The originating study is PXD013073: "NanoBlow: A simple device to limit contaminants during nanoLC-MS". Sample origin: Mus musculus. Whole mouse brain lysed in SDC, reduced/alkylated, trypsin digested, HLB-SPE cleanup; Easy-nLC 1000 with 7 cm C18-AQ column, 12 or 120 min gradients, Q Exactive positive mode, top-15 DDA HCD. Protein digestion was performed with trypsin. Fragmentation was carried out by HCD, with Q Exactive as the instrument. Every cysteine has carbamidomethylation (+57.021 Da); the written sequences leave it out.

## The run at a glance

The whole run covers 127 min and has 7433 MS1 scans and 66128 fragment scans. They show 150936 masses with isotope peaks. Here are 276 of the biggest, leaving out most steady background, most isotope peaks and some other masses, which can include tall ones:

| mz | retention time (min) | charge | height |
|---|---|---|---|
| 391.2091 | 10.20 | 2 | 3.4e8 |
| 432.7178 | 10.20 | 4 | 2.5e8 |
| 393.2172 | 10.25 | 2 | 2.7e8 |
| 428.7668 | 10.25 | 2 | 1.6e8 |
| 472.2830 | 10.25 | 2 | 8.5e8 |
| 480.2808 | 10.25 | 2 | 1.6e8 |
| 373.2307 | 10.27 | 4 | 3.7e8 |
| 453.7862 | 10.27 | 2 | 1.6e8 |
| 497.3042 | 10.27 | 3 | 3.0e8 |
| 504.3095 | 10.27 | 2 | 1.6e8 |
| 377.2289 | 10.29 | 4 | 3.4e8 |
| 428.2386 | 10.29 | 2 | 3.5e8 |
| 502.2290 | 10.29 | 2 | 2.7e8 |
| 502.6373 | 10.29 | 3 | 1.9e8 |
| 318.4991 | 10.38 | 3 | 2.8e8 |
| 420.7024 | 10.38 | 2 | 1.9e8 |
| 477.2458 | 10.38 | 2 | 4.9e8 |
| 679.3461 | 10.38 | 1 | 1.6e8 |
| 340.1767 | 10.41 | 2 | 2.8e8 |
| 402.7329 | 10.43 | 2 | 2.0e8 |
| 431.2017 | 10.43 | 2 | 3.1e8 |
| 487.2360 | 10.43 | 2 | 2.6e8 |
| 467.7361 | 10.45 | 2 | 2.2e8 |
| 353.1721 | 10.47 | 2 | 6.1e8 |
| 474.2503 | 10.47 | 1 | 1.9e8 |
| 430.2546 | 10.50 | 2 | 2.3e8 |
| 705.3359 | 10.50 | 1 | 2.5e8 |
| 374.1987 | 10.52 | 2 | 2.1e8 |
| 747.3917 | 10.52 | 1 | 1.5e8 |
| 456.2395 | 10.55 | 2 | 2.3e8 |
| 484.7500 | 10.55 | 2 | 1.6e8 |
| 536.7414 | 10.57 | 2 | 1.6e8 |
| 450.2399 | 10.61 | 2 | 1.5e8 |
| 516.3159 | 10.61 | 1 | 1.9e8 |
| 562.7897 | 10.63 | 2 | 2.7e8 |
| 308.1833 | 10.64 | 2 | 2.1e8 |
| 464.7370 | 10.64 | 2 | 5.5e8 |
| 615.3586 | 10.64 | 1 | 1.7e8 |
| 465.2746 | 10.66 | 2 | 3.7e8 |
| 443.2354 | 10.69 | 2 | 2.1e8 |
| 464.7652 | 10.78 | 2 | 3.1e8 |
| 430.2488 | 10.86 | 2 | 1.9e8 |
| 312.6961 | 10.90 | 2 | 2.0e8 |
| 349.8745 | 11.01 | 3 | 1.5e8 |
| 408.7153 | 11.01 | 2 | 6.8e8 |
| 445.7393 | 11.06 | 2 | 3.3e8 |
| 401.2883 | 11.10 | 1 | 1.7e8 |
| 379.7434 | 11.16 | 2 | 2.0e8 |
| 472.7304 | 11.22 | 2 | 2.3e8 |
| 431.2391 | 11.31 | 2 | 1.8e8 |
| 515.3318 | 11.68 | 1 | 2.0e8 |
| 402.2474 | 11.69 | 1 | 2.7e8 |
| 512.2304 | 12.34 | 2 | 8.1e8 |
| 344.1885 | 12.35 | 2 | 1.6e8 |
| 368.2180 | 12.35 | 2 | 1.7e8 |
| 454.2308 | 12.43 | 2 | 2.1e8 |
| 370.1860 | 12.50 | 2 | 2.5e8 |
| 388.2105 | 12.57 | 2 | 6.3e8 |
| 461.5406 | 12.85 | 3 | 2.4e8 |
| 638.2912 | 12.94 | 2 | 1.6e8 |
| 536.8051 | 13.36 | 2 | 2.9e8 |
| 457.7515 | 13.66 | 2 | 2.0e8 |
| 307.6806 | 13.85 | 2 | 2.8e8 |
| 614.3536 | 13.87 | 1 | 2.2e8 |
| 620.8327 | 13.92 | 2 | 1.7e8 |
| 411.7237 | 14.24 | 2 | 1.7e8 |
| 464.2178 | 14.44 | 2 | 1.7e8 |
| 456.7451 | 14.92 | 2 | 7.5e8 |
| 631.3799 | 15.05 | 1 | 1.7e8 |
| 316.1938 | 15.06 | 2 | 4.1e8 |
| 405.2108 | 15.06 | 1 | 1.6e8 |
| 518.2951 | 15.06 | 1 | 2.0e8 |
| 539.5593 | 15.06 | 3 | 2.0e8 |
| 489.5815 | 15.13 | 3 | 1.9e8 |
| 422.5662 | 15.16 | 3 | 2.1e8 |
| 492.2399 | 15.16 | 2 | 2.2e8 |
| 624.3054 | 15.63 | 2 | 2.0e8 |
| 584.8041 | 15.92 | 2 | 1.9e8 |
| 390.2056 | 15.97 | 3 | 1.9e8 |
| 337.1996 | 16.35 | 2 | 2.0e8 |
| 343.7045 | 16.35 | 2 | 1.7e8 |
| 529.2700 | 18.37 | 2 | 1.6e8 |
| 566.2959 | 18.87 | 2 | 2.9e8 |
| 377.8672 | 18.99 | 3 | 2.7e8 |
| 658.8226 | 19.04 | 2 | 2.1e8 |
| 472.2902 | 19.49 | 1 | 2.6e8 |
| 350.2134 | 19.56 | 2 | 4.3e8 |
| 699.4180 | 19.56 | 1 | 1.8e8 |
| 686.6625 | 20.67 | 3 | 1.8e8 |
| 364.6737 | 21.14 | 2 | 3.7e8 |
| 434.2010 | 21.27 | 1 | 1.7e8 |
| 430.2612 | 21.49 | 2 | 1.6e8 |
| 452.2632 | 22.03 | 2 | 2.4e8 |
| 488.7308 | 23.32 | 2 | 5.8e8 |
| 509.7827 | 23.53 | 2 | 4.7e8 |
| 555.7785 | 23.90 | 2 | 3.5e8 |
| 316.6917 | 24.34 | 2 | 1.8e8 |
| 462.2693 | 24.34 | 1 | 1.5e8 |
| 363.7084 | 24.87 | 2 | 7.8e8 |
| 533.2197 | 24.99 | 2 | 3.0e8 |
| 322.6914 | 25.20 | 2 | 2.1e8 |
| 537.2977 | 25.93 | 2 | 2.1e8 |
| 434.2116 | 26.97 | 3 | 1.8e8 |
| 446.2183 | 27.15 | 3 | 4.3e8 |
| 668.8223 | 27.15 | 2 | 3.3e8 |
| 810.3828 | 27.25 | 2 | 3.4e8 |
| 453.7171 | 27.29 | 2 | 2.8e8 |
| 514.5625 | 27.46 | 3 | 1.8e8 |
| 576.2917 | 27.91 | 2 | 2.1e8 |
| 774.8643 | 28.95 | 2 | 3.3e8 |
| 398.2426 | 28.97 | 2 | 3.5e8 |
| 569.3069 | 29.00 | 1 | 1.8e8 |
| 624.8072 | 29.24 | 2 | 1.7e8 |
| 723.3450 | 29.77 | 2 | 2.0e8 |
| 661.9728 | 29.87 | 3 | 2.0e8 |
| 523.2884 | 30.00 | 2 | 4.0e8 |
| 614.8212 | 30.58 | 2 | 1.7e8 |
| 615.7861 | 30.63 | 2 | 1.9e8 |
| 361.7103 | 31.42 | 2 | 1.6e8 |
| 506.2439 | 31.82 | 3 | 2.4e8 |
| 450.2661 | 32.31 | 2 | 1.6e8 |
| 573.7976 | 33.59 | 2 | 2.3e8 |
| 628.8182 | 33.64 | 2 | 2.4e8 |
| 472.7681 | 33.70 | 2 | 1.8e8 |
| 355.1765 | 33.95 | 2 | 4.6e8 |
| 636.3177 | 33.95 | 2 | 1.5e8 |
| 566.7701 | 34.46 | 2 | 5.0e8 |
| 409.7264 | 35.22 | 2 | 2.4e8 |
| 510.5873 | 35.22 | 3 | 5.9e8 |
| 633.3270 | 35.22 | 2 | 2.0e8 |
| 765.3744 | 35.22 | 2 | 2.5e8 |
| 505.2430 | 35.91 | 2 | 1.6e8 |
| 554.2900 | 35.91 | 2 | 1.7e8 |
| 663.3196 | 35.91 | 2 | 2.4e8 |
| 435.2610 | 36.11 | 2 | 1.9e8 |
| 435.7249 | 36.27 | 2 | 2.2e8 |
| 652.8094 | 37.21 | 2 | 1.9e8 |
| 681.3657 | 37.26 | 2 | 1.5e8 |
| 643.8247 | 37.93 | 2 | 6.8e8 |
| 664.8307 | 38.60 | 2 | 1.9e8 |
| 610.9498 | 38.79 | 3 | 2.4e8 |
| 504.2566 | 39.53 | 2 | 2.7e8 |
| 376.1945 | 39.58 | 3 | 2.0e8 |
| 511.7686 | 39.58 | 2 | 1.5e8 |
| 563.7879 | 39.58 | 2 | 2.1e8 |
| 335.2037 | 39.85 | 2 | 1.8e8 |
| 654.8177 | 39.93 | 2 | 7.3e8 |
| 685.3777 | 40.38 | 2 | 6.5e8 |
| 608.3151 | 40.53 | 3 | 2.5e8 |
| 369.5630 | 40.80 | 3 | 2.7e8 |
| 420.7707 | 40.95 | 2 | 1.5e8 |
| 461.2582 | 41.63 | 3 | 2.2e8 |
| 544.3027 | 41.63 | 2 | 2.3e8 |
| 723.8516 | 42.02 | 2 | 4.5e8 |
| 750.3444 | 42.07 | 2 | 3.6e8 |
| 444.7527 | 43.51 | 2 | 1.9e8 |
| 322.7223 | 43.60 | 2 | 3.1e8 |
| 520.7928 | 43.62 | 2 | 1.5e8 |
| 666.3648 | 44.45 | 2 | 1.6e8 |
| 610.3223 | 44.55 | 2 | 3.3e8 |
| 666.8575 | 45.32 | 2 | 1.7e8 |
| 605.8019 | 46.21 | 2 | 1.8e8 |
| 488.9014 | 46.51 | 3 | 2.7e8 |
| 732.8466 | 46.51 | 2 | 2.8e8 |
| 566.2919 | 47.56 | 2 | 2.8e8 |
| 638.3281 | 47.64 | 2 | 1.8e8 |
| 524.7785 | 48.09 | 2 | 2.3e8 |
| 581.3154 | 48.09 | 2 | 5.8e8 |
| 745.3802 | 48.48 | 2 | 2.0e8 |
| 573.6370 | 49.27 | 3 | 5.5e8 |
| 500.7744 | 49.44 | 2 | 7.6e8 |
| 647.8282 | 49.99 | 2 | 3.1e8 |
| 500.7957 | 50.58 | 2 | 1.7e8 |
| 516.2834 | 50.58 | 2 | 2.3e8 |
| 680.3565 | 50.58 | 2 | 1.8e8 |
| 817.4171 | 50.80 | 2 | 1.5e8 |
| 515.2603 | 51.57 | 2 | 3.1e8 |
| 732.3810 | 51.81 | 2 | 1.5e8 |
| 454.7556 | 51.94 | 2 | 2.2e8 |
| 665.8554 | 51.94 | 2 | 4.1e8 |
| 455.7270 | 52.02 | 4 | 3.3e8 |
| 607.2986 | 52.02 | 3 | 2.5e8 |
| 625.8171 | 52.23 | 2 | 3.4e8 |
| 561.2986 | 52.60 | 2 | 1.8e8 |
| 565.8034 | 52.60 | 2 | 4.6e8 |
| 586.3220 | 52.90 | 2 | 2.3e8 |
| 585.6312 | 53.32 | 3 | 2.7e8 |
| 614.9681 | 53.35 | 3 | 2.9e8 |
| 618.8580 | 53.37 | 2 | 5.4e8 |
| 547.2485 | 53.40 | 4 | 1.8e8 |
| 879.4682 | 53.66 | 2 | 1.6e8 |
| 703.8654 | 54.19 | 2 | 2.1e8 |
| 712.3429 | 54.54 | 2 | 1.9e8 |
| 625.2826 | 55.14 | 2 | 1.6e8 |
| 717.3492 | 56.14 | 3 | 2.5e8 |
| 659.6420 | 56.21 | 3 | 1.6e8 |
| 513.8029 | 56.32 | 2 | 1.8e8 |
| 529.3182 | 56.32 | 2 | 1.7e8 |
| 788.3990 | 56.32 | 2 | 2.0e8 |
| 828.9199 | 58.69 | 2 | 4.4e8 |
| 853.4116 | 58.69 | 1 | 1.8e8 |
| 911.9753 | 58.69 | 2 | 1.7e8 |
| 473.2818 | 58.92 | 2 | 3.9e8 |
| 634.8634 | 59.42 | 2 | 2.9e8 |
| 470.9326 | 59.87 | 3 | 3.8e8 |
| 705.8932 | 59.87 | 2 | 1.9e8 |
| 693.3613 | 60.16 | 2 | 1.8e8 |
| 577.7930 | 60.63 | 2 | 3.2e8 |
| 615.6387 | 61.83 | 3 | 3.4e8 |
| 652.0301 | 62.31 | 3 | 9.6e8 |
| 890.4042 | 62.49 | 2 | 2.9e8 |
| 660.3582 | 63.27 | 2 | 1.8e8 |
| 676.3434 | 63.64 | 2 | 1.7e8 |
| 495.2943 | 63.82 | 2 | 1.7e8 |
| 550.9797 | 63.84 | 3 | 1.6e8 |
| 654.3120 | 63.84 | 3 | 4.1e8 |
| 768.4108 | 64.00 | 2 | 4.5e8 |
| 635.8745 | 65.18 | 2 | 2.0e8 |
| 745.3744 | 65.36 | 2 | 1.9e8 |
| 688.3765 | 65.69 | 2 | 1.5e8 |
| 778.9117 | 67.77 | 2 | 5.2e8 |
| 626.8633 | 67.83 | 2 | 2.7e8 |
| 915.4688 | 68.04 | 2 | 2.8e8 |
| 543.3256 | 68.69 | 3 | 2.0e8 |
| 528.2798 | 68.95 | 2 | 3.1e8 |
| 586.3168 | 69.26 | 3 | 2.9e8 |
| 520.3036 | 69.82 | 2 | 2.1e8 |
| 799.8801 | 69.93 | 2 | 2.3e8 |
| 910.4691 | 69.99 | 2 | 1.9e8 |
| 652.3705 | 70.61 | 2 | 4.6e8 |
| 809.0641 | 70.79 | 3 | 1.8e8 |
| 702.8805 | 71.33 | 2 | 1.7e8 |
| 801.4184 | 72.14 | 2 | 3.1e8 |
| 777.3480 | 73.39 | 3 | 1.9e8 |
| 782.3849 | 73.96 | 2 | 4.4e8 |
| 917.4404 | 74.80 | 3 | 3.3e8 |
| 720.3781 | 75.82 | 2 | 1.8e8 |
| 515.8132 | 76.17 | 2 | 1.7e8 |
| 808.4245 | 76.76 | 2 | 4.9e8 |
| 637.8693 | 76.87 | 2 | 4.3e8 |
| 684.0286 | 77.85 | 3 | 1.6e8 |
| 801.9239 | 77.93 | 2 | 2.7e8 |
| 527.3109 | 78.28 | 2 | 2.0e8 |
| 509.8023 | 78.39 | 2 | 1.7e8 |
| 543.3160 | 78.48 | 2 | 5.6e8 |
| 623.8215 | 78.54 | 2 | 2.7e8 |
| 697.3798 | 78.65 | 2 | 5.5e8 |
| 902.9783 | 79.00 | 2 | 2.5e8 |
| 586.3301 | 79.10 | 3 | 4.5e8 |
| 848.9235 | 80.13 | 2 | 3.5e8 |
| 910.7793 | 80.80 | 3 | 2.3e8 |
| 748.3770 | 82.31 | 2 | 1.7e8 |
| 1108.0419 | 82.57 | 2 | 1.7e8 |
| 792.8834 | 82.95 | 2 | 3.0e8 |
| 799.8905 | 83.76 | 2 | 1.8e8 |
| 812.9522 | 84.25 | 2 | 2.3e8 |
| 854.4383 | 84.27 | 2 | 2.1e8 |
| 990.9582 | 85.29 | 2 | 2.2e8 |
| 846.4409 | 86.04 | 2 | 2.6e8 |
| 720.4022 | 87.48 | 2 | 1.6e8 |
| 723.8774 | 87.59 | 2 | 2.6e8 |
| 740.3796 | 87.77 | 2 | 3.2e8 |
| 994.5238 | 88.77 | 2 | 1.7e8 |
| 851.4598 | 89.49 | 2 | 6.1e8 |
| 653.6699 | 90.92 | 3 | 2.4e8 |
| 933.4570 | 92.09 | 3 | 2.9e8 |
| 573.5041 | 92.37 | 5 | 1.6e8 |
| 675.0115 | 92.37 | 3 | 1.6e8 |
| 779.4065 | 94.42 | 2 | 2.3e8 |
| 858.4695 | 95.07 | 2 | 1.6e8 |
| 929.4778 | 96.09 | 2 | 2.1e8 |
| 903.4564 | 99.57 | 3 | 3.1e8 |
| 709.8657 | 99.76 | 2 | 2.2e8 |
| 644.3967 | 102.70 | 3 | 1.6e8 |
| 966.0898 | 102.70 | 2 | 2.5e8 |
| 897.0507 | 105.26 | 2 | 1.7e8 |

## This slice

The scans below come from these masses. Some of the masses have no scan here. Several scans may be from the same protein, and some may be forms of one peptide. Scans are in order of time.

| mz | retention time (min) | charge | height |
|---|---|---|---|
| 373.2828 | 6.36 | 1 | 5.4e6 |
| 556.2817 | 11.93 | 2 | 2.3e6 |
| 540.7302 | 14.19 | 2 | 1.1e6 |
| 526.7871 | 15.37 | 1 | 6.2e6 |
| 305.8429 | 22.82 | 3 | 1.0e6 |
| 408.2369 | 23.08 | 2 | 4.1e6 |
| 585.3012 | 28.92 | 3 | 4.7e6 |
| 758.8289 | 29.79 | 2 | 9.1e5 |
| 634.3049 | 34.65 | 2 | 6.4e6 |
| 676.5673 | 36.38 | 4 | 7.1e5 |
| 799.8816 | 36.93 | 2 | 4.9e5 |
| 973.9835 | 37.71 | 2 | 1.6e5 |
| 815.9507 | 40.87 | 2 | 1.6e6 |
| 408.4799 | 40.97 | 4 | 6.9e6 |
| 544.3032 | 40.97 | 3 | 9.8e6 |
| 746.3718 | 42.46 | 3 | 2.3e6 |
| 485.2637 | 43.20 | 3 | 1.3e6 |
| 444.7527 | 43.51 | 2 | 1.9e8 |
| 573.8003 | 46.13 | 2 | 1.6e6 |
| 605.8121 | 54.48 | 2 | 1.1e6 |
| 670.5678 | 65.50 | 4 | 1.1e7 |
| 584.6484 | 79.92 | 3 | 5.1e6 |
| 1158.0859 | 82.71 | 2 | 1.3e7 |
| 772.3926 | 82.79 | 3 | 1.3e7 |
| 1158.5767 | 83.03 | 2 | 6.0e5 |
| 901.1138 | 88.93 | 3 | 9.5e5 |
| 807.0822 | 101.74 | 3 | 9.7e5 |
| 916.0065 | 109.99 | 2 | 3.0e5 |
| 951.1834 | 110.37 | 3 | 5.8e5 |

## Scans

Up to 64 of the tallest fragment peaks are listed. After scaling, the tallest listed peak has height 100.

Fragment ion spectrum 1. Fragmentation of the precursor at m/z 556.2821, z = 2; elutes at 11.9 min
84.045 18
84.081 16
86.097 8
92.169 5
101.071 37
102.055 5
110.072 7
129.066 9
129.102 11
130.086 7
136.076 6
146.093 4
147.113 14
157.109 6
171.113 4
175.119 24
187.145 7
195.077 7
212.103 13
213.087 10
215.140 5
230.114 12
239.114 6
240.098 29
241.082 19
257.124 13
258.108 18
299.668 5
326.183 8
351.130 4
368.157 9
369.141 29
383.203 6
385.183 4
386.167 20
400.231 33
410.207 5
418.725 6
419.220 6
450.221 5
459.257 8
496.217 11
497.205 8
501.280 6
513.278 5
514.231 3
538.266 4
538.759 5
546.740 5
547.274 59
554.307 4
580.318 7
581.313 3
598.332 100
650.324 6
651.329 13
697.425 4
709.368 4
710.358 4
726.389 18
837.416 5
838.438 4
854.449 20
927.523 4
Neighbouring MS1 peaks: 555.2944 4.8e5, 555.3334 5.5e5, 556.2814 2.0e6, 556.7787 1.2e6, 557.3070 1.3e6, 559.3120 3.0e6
Assignments: 175.119 = y1, 400.231 = y4, 501.280 = y5, 598.332 = y6, 299.668 = y6++, 726.389 = y7, 854.449 = y8, 258.108 = b2, 386.167 = b3, 514.231 = b4, 157.109 = y1-H2O, 383.203 = y4-NH3, 580.318 = y6-H2O, 581.313 = y6-NH3, 709.368 = y7-NH3, 837.416 = y8-NH3, 418.725 = y8-H2O++, 419.220 = y8-NH3++, 240.098 = b2-H2O, 241.082 = b2-NH3, 368.157 = b3-H2O, 369.141 = b3-NH3, 496.217 = b4-H2O, 497.205 = b4-NH3, 101.071 = a1, 230.114 = a2, 547.274 = prec-H2O++, 129.066 = int GA, 257.124 = int QQ, 84.045 = imm E-H2O, 102.055 = imm E
Leading candidate: QEQQPTPGAR [firm]

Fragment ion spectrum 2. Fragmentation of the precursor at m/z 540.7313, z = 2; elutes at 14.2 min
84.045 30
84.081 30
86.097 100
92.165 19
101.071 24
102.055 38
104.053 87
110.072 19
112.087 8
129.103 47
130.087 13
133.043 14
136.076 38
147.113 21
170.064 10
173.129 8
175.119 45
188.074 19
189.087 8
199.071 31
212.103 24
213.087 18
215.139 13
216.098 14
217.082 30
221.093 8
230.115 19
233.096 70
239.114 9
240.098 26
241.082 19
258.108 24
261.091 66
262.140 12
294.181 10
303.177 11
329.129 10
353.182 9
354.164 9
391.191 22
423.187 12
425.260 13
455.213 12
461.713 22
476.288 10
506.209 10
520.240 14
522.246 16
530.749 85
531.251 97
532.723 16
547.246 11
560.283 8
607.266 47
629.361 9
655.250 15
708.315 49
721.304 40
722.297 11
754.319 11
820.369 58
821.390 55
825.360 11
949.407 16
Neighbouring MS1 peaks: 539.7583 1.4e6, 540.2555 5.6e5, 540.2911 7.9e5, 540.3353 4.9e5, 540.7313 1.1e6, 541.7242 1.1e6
Assignments: 147.113 = y1, 262.140 = y2, 506.209 = y4, 721.304 = y6, 820.369 = y7, 949.407 = y8, 261.091 = b2, 129.103 = y1-H2O, 130.087 = y1-NH3, 233.096 = a2, 84.045 = imm E-H2O, 84.081 = imm K-NH3, 101.071 = imm Q, 102.055 = imm E, 104.053 = imm M
Leading candidate: MEVSQEDDK [firm]
Probably mixed in: CPAVCTCSK [z=2] - 329.129 = b3, 655.250 = y5, 754.319 = y6, 825.360 = y7

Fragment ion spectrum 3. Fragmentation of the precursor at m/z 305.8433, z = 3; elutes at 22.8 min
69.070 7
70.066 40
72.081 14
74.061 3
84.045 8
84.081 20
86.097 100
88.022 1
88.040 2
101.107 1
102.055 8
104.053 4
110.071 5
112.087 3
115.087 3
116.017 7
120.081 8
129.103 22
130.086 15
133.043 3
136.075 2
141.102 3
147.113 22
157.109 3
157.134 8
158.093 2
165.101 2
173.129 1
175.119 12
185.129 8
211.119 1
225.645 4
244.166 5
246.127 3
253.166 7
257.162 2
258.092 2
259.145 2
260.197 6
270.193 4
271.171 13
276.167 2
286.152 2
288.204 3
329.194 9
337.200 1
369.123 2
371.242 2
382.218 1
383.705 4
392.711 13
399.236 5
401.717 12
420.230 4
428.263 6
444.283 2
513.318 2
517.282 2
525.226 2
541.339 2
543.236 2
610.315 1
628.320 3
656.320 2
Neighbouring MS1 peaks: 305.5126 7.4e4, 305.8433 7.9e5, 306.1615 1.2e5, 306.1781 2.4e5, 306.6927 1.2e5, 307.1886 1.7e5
Assignments: 147.113 = y1, 74.061 = y1++, 260.197 = y2, 420.230 = y3, 517.282 = y4, 259.145 = y4++, 401.717 = y6++, 270.193 = b2, 399.236 = b3, 656.320 = b5, 129.103 = y1-H2O, 130.086 = y1-NH3, 628.320 = y5-H2O, 392.711 = y6-H2O++, 253.166 = b2-NH3, 371.242 = a3, 258.092 = int PC, 286.152 = int RE, 543.236 = int REPC, 70.066 = imm P, 84.045 = imm E-H2O, 84.081 = imm K-NH3, 86.097 = imm L/I, 101.107 = imm K, 102.055 = imm E, 112.087 = imm R-NH3, 133.043 = imm C(cam)
Leading candidate: IREPCLK [firm]

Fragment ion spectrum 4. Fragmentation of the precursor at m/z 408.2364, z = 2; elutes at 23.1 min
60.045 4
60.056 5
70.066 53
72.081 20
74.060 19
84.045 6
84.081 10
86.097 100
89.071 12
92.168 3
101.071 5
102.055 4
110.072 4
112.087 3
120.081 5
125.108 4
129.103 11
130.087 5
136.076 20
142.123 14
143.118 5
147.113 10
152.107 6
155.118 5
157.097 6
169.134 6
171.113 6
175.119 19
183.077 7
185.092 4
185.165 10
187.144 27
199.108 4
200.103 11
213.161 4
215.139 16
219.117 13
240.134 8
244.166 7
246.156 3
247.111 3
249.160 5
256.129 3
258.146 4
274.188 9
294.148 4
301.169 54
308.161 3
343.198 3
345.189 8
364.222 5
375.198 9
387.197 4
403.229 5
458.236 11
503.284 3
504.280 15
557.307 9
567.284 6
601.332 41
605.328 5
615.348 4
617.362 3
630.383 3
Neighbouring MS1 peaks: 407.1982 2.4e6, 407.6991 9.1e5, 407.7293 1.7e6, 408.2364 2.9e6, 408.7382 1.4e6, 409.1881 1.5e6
Assignments: 175.119 = y1, 274.188 = y2, 403.229 = y3, 504.280 = y4, 601.332 = y5, 301.169 = y5++, 215.139 = b2, 187.144 = a2, 171.113 = int TP-CO, 199.108 = int TP, 70.066 = imm P, 72.081 = imm V, 74.060 = imm T, 84.045 = imm E-H2O, 86.097 = imm L/I, 102.055 = imm E, 112.087 = imm R-NH3
Leading candidate: LTPTEVR [good]

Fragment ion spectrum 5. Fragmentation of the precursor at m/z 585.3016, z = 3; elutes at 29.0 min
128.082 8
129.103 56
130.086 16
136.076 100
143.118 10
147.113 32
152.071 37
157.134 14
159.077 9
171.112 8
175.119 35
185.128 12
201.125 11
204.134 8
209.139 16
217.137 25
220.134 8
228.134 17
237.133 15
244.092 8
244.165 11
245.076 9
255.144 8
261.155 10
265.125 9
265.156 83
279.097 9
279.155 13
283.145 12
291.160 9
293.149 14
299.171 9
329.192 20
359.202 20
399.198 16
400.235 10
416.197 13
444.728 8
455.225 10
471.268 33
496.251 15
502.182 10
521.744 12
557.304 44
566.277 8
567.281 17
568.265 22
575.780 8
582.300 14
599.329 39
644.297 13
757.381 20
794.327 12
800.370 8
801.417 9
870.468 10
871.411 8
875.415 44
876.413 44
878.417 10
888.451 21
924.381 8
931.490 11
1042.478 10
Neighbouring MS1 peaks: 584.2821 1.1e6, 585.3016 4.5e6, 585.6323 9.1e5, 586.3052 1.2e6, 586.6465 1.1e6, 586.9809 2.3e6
Assignments: 175.119 = y1, 329.192 = y3, 400.235 = y4, 471.268 = y5, 599.329 = y6, 800.370 = b7, 871.411 = b8, 1042.478 = b10, 521.744 = b10++, 582.300 = y6-NH3
Leading candidate: KVQAEDEANGLQAAPGR [firm]

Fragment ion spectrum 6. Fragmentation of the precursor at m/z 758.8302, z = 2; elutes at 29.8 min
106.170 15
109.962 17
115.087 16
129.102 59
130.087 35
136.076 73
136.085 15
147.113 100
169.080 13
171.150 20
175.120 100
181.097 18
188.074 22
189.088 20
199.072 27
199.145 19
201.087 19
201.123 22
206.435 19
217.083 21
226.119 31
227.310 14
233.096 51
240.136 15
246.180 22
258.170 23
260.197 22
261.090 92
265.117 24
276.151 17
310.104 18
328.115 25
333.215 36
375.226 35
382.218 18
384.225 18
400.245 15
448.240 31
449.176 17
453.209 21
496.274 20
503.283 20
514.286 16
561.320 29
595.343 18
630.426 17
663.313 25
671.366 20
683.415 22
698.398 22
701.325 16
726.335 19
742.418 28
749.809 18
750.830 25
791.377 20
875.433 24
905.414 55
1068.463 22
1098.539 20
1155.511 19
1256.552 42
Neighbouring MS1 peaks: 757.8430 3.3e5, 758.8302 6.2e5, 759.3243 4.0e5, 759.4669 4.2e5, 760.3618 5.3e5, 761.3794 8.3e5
Assignments: 147.113 = y1, 260.197 = y2, 375.226 = y3, 503.283 = y4, 663.313 = y5, 791.377 = y6, 905.414 = y7, 453.209 = y7++, 1155.511 = y9, 1256.552 = y10, 261.090 = b2, 129.102 = y1-H2O, 130.087 = y1-NH3, 233.096 = a2, 136.076 = imm Y
Leading candidate: METSYNQCQDLK [firm]

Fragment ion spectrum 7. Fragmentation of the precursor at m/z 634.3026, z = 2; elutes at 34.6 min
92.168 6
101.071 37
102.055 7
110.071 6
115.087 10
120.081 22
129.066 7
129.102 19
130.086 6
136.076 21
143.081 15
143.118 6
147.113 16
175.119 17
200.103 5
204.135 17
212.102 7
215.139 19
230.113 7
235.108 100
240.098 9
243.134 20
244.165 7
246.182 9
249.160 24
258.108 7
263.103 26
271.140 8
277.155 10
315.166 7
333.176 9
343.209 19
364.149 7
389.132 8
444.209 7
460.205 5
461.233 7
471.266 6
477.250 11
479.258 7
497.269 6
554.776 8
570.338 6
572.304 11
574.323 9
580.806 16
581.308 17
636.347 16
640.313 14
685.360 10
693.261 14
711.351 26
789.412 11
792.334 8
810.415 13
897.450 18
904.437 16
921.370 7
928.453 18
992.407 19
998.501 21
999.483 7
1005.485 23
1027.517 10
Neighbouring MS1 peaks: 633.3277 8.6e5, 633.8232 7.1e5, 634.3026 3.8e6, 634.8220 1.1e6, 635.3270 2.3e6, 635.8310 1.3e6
Assignments: 147.113 = y1, 204.135 = y2, 333.176 = y3, 461.233 = y4, 574.323 = y5, 789.412 = y7, 904.437 = y8, 1005.485 = y9, 263.103 = b2, 364.149 = b3, 129.102 = y1-H2O, 130.086 = y1-NH3, 315.166 = y3-H2O, 444.209 = y4-NH3, 685.360 = y6-NH3, 235.108 = a2, 101.071 = imm Q, 102.055 = imm E, 120.081 = imm F
Leading candidate: DFTDSQLQEGK [firm]
Probably mixed in: YLAEVACGDDR [z=2] - 175.119 = y1, 277.155 = b2, 693.261 = y6, 792.334 = y7, 921.370 = y8, 992.407 = y9

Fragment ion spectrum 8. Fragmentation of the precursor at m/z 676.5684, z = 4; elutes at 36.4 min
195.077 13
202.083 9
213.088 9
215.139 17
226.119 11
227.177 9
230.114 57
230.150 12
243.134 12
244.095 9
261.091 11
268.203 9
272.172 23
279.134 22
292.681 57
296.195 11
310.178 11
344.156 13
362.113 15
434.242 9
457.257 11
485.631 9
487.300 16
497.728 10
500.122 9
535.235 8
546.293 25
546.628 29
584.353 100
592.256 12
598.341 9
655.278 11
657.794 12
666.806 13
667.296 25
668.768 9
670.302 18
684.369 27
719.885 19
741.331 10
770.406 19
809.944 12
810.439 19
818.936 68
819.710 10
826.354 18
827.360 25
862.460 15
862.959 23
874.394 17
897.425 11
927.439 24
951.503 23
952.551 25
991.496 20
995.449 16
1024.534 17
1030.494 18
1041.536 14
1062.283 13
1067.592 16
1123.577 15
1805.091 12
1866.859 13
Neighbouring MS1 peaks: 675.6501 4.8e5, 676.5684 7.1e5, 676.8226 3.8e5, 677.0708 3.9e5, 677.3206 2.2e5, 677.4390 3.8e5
Assignments: 272.172 = y2, 487.300 = y4, 584.353 = y5, 292.681 = y5++, 952.551 = y9, 1067.592 = y10, 598.341 = y11++, 684.369 = y13++, 719.885 = y14++, 770.406 = y15++, 818.936 = y16++, 546.293 = y16+++, 862.460 = y17++, 991.496 = y19++, 230.114 = b2, 344.156 = b3, 213.088 = b2-NH3, 202.083 = int NS, 215.139 = int TL, 244.095 = int AGD, 261.091 = int ME, 362.113 = int NSC, 546.628 = y16+++ iso1, 862.959 = y17++ iso1
Leading candidate: TQNSCMEESPTAGDKDGPTLPSKPR [firm]

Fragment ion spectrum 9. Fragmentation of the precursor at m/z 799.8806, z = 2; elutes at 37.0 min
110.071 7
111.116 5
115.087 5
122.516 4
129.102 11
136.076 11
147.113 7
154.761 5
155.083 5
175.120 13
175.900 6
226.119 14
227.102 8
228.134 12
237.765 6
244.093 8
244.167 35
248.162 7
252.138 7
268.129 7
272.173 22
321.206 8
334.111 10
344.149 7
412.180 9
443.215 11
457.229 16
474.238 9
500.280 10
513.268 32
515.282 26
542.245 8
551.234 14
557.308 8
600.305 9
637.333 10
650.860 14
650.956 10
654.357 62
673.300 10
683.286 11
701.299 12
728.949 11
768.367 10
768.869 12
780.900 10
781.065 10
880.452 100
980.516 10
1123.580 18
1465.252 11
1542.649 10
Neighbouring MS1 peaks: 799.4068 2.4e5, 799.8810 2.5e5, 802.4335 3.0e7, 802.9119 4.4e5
Assignments: 147.113 = y1, 500.280 = y5, 557.308 = y6, 654.357 = y7, 880.452 = y9, 1123.580 = y12, 129.102 = y1-H2O, 637.333 = y7-NH3, 701.299 = b8-H2O, 226.119 = int GPA, 244.093 = int GEG
Leading candidate: SAMGEGSVPEPGPANAK [good]

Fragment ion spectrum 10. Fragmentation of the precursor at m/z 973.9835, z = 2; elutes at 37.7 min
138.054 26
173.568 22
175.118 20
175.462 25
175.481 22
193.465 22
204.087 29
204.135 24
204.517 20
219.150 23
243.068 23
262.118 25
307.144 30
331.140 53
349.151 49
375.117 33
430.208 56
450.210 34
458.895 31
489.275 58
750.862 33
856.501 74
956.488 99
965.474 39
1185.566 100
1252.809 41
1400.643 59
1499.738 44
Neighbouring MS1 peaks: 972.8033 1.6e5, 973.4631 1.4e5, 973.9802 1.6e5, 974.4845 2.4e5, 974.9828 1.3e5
Assignments: 204.135 = y2, 489.275 = y5, 1185.566 = y11, 1400.643 = y13, 1499.738 = y14, 262.118 = b2, 349.151 = b3, 331.140 = b3-H2O, 430.208 = b4-H2O, 965.474 = prec-NH3++
Leading candidate: FNSVVTNPQGHYNPSTGK [good]

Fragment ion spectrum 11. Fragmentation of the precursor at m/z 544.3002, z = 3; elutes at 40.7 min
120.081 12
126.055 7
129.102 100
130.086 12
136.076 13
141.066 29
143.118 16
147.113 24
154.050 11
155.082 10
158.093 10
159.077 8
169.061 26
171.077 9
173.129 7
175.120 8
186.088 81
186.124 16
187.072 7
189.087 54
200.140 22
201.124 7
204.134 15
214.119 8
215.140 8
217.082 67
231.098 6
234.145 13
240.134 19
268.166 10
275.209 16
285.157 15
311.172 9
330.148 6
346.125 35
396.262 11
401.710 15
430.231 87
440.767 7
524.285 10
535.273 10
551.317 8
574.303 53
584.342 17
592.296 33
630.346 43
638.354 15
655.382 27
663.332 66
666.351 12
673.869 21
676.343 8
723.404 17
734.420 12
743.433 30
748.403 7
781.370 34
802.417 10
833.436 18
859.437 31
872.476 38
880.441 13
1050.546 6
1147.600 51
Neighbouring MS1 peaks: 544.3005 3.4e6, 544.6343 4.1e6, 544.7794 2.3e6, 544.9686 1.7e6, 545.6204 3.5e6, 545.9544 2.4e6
Assignments: 147.113 = y1, 275.209 = y2, 551.317 = y4, 666.351 = y5, 781.370 = y6, 880.441 = y7, 1050.546 = y9, 1147.600 = y10, 574.303 = y10++, 673.869 = y12++, 723.404 = y13++, 186.088 = b2, 285.157 = b3, 129.102 = y1-H2O, 130.086 = y1-NH3, 169.061 = b2-NH3, 311.172 = b7-NH3++, 734.420 = b8-NH3, 158.093 = a2, 268.166 = int PGL, 396.262 = int VAKP, 120.081 = imm F
Leading candidate: ANVAKPGLVDDFEKK [firm]

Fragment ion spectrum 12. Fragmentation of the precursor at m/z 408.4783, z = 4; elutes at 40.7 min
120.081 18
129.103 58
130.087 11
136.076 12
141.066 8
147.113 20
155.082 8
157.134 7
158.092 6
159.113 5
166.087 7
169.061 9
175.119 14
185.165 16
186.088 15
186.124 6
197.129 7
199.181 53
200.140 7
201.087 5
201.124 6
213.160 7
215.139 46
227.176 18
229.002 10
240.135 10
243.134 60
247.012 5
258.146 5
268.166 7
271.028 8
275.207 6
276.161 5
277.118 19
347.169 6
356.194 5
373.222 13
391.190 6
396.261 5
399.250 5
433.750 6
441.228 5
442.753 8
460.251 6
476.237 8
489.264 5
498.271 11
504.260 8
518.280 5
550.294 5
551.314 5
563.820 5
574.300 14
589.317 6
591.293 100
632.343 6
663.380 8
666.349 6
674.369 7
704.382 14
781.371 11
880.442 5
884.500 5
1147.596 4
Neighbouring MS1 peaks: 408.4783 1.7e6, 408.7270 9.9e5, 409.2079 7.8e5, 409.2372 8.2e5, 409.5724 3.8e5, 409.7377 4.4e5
The same neutral mass as scan 11, in a different charge state and at about the same time. Recurring here: scan 11's y1, y2, y4, y5, y6, y7, y10 and y10++.
Assignments: 147.113 = y1, 275.207 = y2, 551.314 = y4, 276.161 = y4++, 666.349 = y5, 781.371 = y6, 391.190 = y6++, 880.442 = y7, 1147.596 = y10, 574.300 = y10++, 186.088 = b2, 356.194 = b4, 129.103 = y1-H2O, 130.087 = y1-NH3, 169.061 = b2-NH3, 158.092 = a2, 120.081 = imm F
Leading candidate: ANVAKPGLVDDFEKK [firm]

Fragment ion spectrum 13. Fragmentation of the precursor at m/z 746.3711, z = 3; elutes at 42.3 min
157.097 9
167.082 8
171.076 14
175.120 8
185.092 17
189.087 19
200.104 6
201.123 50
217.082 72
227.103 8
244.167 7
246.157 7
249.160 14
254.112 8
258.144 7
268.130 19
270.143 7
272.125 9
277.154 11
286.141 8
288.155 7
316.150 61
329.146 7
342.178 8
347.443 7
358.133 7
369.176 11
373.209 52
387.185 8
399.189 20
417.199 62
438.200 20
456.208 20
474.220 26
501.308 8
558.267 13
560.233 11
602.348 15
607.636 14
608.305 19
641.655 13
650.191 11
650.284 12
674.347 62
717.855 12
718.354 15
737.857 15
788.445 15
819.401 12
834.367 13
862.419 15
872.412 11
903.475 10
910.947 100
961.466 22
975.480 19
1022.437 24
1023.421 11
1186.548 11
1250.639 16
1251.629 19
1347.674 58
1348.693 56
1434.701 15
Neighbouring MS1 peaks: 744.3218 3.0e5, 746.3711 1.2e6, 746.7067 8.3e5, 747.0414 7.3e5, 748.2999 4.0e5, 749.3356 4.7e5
Assignments: 373.209 = y3, 501.308 = y4, 602.348 = y5, 788.445 = y7, 903.475 = y8, 1250.639 = y11, 1347.674 = y12, 674.347 = y12++, 1434.701 = y13, 717.855 = y13++, 862.419 = y16++, 910.947 = y17++, 961.466 = y18++, 217.082 = b2, 316.150 = b3, 417.199 = b4, 258.144 = y2-H2O, 399.189 = b4-H2O, 872.412 = b9-H2O, 189.087 = a2, 288.155 = a3, 157.097 = int PS-CO, 167.082 = int PS-H2O, 185.092 = int PS, 201.123 = int VT, 227.103 = int PE, 268.130 = int TPS-H2O, 286.141 = int TPS, 369.176 = int SPPS, 387.185 = int TPST, 474.220 = int PSTTS, 560.233 = int PPSYD, 718.354 = y13++ iso1
Leading candidate: TDVTPSTTSPPSYDSVTKPEK [firm]

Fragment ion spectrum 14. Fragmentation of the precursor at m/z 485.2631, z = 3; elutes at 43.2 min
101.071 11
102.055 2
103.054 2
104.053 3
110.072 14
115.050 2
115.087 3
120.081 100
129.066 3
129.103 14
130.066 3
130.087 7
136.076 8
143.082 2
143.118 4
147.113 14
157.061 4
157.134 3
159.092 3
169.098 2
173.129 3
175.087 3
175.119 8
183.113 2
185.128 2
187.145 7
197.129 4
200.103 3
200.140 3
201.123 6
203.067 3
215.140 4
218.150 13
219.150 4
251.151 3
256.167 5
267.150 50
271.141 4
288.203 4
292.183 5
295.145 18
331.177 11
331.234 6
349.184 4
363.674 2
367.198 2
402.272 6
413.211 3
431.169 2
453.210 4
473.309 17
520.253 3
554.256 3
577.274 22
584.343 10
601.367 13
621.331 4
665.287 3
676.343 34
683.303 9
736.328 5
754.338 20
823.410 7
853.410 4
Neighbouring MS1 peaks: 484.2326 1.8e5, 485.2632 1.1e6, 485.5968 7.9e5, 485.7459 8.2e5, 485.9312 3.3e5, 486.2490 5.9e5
Assignments: 147.113 = y1, 218.150 = y2, 331.234 = y3, 402.272 = y4, 473.309 = y5, 601.367 = y6, 203.067 = b2, 453.210 = b4, 554.256 = b5, 683.303 = b6, 754.338 = b7, 853.410 = b8, 129.103 = y1-H2O, 130.087 = y1-NH3, 200.140 = y2-H2O, 201.123 = y2-NH3, 584.343 = y6-NH3, 665.287 = b6-H2O, 736.328 = b7-H2O, 256.167 = int AAL, 271.141 = int QAA, 101.071 = imm Q, 102.055 = imm E, 110.072 = imm H
Leading candidate: SDIHTEAVQAALAK [firm]

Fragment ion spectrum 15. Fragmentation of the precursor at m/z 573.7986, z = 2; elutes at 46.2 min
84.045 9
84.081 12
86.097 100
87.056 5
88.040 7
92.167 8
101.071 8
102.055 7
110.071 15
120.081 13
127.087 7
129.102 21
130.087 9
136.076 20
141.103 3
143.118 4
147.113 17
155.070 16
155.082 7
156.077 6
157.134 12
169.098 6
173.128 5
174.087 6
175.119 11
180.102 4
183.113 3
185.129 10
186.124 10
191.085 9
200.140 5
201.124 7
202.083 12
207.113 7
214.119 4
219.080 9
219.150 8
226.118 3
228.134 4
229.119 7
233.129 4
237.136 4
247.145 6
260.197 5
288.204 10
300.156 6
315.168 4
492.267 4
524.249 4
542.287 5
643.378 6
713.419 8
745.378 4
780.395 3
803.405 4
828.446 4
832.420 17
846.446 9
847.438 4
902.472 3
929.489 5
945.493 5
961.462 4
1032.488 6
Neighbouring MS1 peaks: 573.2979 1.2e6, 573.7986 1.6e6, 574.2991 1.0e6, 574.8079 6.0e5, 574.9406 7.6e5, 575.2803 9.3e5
Assignments: 175.119 = y1, 745.378 = y6, 832.420 = y7, 945.493 = y8, 202.083 = b2, 315.168 = b3, 87.056 = a1, 174.087 = a2, 86.097 = imm L/I, 88.040 = imm D
Leading candidate: NSLSDLNIDR [good]

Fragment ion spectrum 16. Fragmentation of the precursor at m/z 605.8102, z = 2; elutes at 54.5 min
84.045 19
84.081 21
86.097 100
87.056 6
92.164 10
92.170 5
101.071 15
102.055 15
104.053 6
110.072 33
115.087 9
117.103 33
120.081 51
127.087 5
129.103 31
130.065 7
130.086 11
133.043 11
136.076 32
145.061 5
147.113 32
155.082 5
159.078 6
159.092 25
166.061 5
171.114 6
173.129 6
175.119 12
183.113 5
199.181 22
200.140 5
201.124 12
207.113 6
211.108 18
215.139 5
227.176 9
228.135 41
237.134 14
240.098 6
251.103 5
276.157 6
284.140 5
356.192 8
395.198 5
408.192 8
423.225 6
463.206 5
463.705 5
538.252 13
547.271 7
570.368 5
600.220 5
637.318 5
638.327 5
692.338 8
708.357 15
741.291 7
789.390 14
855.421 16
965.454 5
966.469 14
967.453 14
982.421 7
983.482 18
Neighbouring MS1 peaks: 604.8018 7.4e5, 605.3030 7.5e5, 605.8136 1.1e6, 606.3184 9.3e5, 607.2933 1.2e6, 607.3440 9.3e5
Assignments: 147.113 = y1, 276.157 = y2, 423.225 = y3, 538.252 = y4, 637.318 = y5, 708.357 = y6, 855.421 = y7, 983.482 = y8, 228.135 = b2, 356.192 = b3, 129.103 = y1-H2O, 130.086 = y1-NH3, 966.469 = y8-NH3, 547.271 = y9-H2O++, 211.108 = b2-NH3, 200.140 = a2, 84.045 = imm E-H2O, 84.081 = imm K-NH3, 101.071 = imm Q, 102.055 = imm E, 120.081 = imm F
Leading candidate: VQQFAVDFEK [firm]

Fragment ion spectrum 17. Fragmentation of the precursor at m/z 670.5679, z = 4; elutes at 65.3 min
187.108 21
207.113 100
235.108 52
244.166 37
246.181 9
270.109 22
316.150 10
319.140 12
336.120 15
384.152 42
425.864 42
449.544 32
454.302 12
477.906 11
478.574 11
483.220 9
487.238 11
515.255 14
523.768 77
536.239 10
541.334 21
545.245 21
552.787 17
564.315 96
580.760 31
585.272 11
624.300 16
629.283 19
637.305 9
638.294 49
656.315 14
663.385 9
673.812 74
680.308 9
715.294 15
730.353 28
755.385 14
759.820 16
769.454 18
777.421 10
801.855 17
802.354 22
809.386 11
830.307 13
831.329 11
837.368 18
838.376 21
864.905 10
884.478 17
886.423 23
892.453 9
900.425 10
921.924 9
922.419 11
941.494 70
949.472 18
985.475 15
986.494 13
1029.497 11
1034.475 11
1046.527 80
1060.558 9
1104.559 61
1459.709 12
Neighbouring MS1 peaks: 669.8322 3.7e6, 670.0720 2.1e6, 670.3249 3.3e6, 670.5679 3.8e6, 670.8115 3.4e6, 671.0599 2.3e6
Assignments: 585.272 = y5, 656.315 = y6, 755.385 = y7, 886.423 = y8, 985.475 = y9, 680.308 = y12++, 801.855 = y15++, 837.368 = y16++, 638.294 = y6-H2O, 802.354 = y15++ iso1
Leading candidate: EKQPDNFFAGGEDCVVMVAHESGR [good]

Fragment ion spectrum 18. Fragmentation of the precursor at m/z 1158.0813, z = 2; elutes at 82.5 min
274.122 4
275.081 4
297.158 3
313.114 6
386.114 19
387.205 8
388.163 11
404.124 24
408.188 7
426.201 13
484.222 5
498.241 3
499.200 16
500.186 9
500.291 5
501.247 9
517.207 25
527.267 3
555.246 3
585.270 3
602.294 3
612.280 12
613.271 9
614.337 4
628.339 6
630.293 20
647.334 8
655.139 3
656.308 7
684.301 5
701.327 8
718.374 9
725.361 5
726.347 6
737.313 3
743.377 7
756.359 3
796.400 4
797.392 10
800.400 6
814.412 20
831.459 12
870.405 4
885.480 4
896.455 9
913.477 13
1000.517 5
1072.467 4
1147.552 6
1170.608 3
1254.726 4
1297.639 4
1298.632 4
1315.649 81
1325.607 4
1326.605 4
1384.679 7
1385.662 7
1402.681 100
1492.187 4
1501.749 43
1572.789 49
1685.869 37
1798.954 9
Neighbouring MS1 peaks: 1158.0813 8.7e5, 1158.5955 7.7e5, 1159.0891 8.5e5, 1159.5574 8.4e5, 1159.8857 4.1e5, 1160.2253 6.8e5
Assignments: 647.334 = y6, 718.374 = y7, 831.459 = y8, 1147.552 = y11, 1315.649 = y13, 1402.681 = y14, 1501.749 = y15, 1572.789 = y16, 1685.869 = y17, 1798.954 = y18, 404.124 = b3, 517.207 = b4, 630.293 = b5, 743.377 = b6, 814.412 = b7, 913.477 = b8, 1000.517 = b9, 1297.639 = y13-H2O, 1298.632 = y13-NH3, 1384.679 = y14-H2O, 1385.662 = y14-NH3, 386.114 = b3-H2O, 499.200 = b4-H2O, 500.186 = b4-NH3, 612.280 = b5-H2O, 613.271 = b5-NH3, 725.361 = b6-H2O, 726.347 = b6-NH3, 796.400 = b7-H2O, 797.392 = b7-NH3, 896.455 = b8-NH3, 602.294 = a5, 885.480 = a8, 274.122 = int CL, 275.081 = int NC, 387.205 = int CLI, 388.163 = int NCL, 500.291 = int CLIL, 501.247 = int NCLI
Leading candidate: ENCLILAVSPANSDLANSDALK [firm]

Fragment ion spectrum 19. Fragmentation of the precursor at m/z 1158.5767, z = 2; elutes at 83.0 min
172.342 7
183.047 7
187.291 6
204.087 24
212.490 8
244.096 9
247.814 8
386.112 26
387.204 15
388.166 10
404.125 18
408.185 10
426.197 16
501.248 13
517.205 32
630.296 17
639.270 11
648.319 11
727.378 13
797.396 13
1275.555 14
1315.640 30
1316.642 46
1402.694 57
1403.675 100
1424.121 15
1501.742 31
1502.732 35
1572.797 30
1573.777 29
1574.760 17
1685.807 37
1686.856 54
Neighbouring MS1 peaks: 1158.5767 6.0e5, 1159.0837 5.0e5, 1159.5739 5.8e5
Relative to scan 18, the neutral mass is about 0.99 Da heavier. Shared peaks include that scan's b3, b4 and b5. Moved by the same mass: that scan's y6 to 648.319, y13 to 1316.642, y14 to 1403.675, y15 to 1502.732, y16 to 1573.777.
Assignments: 648.319 = y6, 1316.642 = y13, 1403.675 = y14, 1502.732 = y15, 1573.777 = y16, 1686.856 = y17, 244.096 = b2, 404.125 = b3, 517.205 = b4, 630.296 = b5, 386.112 = b3-H2O, 797.396 = b7-NH3, 388.166 = int NCL, 501.248 = int NCLI
Leading candidate: ENCLILAVSPANSDLAN(deam)SDALK [fair]

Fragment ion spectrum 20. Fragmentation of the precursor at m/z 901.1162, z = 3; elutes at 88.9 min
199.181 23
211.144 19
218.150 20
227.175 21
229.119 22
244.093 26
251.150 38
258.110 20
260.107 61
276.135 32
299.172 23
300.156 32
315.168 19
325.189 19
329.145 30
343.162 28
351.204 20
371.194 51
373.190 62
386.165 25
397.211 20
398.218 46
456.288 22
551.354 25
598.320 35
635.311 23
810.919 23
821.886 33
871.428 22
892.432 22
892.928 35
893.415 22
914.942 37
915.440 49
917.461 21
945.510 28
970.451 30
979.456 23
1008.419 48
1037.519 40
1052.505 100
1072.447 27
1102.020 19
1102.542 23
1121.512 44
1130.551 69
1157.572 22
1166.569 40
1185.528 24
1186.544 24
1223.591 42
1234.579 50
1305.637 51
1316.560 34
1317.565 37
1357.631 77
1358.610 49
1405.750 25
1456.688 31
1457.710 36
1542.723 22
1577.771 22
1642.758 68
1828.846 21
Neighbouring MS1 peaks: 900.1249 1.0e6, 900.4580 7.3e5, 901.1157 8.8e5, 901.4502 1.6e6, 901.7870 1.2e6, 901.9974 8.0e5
Assignments: 218.150 = y2, 917.461 = y8, 1357.631 = y12, 1456.688 = y13, 1642.758 = y14, 821.886 = y14++, 871.428 = y15++, 1828.846 = y16, 914.942 = y16++, 1052.505 = y18++, 1102.020 = y19++, 1130.551 = y20++, 1223.591 = y22++, 371.194 = b4, 598.320 = b7, 892.928 = b17++, 970.451 = y17-NH3++, 1157.572 = y21-NH3++, 244.093 = int DAG, 300.156 = int ALD, 315.168 = int QSV, 343.162 = int ENV, 915.440 = y16++ iso1
Leading candidate: AALDAGVFQSVWVSTDHDEIENVAK [firm]
Probably mixed in: MQLIMLCYNPDFEK [z=2] - 260.107 = b2, 373.190 = b3, 1072.447 = y8, 1185.528 = y9, 1316.560 = y10

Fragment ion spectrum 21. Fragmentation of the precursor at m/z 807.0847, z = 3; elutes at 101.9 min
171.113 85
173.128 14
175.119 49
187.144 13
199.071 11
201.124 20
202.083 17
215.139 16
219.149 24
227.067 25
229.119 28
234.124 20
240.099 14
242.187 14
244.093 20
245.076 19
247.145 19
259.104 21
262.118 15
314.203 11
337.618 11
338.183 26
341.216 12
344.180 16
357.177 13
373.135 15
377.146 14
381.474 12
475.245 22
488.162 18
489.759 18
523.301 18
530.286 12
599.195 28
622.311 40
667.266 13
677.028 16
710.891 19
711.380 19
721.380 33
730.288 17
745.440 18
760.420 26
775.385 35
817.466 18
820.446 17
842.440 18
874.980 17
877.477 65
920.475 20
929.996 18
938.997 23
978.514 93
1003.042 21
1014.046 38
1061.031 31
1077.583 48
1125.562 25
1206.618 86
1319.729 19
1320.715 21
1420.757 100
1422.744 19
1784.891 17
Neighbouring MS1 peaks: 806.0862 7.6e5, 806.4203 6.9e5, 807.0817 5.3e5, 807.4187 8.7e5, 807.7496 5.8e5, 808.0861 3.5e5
Assignments: 175.119 = y1, 338.183 = y2, 475.245 = y3, 622.311 = y4, 721.380 = y5, 820.446 = y6, 877.477 = y7, 978.514 = y8, 489.759 = y8++, 1077.583 = y9, 1206.618 = y10, 1319.729 = y11, 1420.757 = y12, 710.891 = y12++, 760.420 = y13++, 1003.042 = y17++, 171.113 = b2, 530.286 = y9-H2O++, 929.996 = y16-NH3++, 173.128 = int VT-CO, 187.144 = int TL-CO, 201.124 = int VT, 215.139 = int TL, 219.149 = int VF-CO, 227.067 = int ED-H2O, 229.119 = int DL, 244.093 = int QD, 245.076 = int ED, 247.145 = int VF, 344.180 = int TLE, 357.177 = int QDL, 373.135 = int DEQ, 488.162 = int DEQD
Leading candidate: GIEDEQDLVTLEVTGVVFHYR [firm]

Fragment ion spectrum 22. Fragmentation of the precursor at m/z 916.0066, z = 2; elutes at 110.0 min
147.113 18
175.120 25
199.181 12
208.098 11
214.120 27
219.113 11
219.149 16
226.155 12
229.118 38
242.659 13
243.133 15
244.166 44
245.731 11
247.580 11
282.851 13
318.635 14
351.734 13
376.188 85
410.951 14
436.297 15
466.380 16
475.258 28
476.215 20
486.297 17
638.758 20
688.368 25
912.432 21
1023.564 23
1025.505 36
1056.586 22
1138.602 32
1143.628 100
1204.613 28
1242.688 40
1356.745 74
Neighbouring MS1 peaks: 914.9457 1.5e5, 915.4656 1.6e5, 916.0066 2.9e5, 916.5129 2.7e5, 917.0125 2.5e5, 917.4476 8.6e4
Assignments: 147.113 = y1, 244.166 = y2, 486.297 = y4, 1056.586 = y9, 1143.628 = y10, 1242.688 = y11, 1356.745 = y12, 229.118 = b2, 376.188 = b3, 475.258 = b4, 688.368 = b6, 226.155 = y2-H2O, 214.120 = int VN, 243.133 = int LE, 476.215 = int DFVN
Leading candidate: IDFVNVSSQLLEELPK [firm]

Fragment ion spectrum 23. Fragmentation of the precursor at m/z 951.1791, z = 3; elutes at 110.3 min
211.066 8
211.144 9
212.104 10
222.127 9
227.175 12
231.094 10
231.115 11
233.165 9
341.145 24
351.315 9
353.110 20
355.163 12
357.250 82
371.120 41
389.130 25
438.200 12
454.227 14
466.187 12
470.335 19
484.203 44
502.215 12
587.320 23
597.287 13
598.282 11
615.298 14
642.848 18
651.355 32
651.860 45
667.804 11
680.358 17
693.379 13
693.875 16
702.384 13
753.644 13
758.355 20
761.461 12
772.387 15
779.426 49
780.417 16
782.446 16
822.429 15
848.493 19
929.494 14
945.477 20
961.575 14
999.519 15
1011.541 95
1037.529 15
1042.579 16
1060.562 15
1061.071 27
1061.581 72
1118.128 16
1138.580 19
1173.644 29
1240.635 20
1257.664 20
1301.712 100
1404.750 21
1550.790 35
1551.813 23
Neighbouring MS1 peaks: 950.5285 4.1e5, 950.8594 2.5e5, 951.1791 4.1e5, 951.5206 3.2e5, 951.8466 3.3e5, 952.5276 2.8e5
Assignments: 357.250 = y3, 470.335 = y4, 761.461 = y6, 848.493 = y7, 961.575 = y8, 1301.712 = y11, 651.355 = y11++, 680.358 = b6, 779.426 = b7, 1060.562 = b10, 1173.644 = b11, 587.320 = b11++, 1550.790 = b14, 642.848 = y11-NH3++, 651.860 = b12-H2O++, 1404.750 = b13-NH3, 702.384 = b13-H2O++, 1037.529 = b19-NH3++, 211.144 = int LP, 212.104 = int PN, 341.145 = int EPN, 454.227 = int PNEI
Leading candidate: IANLMHVPPSLFTEPNEISQYLPIK [good]

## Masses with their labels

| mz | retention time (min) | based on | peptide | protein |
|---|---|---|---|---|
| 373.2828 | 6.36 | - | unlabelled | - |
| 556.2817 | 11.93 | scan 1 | QEQQPTPGAR | Dpp10 |
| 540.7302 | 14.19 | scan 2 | MEVSQEDDK | Cit |
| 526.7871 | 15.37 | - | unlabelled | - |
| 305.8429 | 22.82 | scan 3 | IREPCLK | Dnm1 |
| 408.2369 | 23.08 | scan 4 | LTPTEVR | Psma2 |
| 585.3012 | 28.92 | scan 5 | KVQAEDEANGLQAAPGR | Clip1 |
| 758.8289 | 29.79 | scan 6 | METSYNQCQDLK | Clip1 |
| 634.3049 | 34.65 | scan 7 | DFTDSQLQEGK | Tagln |
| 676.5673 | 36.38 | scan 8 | TQNSCMEESPTAGDKDGPTLPSKPR | a variant or close relative of Slc24a2 |
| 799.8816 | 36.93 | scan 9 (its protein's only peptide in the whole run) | SAMGEGSVPEPGPANAK | Apbb1 (rests on one peptide) |
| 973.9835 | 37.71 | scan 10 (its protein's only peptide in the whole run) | FNSVVTNPQGHYNPSTGK | C1qc (rests on one peptide) |
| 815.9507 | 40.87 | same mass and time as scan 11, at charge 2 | ANVAKPGLVDDFEKK | Atp5pd |
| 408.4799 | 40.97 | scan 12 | ANVAKPGLVDDFEKK | Atp5pd |
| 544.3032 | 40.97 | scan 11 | ANVAKPGLVDDFEKK | Atp5pd |
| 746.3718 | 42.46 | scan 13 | TDVTPSTTSPPSYDSVTKPEK | Scn2a |
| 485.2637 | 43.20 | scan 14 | SDIHTEAVQAALAK | Dip2b |
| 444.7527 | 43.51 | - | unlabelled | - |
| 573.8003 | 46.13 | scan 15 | NSLSDLNIDR | Arhgap35 |
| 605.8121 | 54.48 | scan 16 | VQQFAVDFEK | Dnm1 (or a close relative) |
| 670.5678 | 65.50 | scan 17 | EKQPDNFFAGGEDCVVMVAHESGR | Ncan |
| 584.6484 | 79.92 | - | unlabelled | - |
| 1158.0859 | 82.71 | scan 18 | ENCLILAVSPANSDLANSDALK | Dnm1 |
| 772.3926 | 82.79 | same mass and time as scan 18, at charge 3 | ENCLILAVSPANSDLANSDALK | Dnm1 |
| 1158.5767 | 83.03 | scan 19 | ENCLILAVSPANSDLAN(deam)SDALK (uncertain) | Dnm1, if the peptide is right |
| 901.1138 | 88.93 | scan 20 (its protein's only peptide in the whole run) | AALDAGVFQSVWVSTDHDEIENVAK | Cmas (rests on one peptide) |
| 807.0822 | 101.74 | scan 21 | GIEDEQDLVTLEVTGVVFHYR | Ncan |
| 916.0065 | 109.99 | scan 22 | IDFVNVSSQLLEELPK | Exoc1 |
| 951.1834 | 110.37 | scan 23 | IANLMHVPPSLFTEPNEISQYLPIK | Tiprl |

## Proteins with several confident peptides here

- Scans 3, 16 and 18: 3 peptides of Dynamin-1 (Dnm1, P39053). These scans cover residues 167-188, 333-342 and 420-426 of its 867 residues. 1 of the peptides could also come from a close relative. Scan 19 may belong here too.
- Scans 5 and 6: 2 peptides of CAP-Gly domain-containing linker protein 1 (Clip1, Q922J3). These scans cover residues 127-143 and 968-979 of its 1391 residues.
- Scans 17 and 21: 2 peptides of Neurocan core protein (Ncan, P55066). These scans cover residues 144-164 and 1123-1146 of its 1268 residues.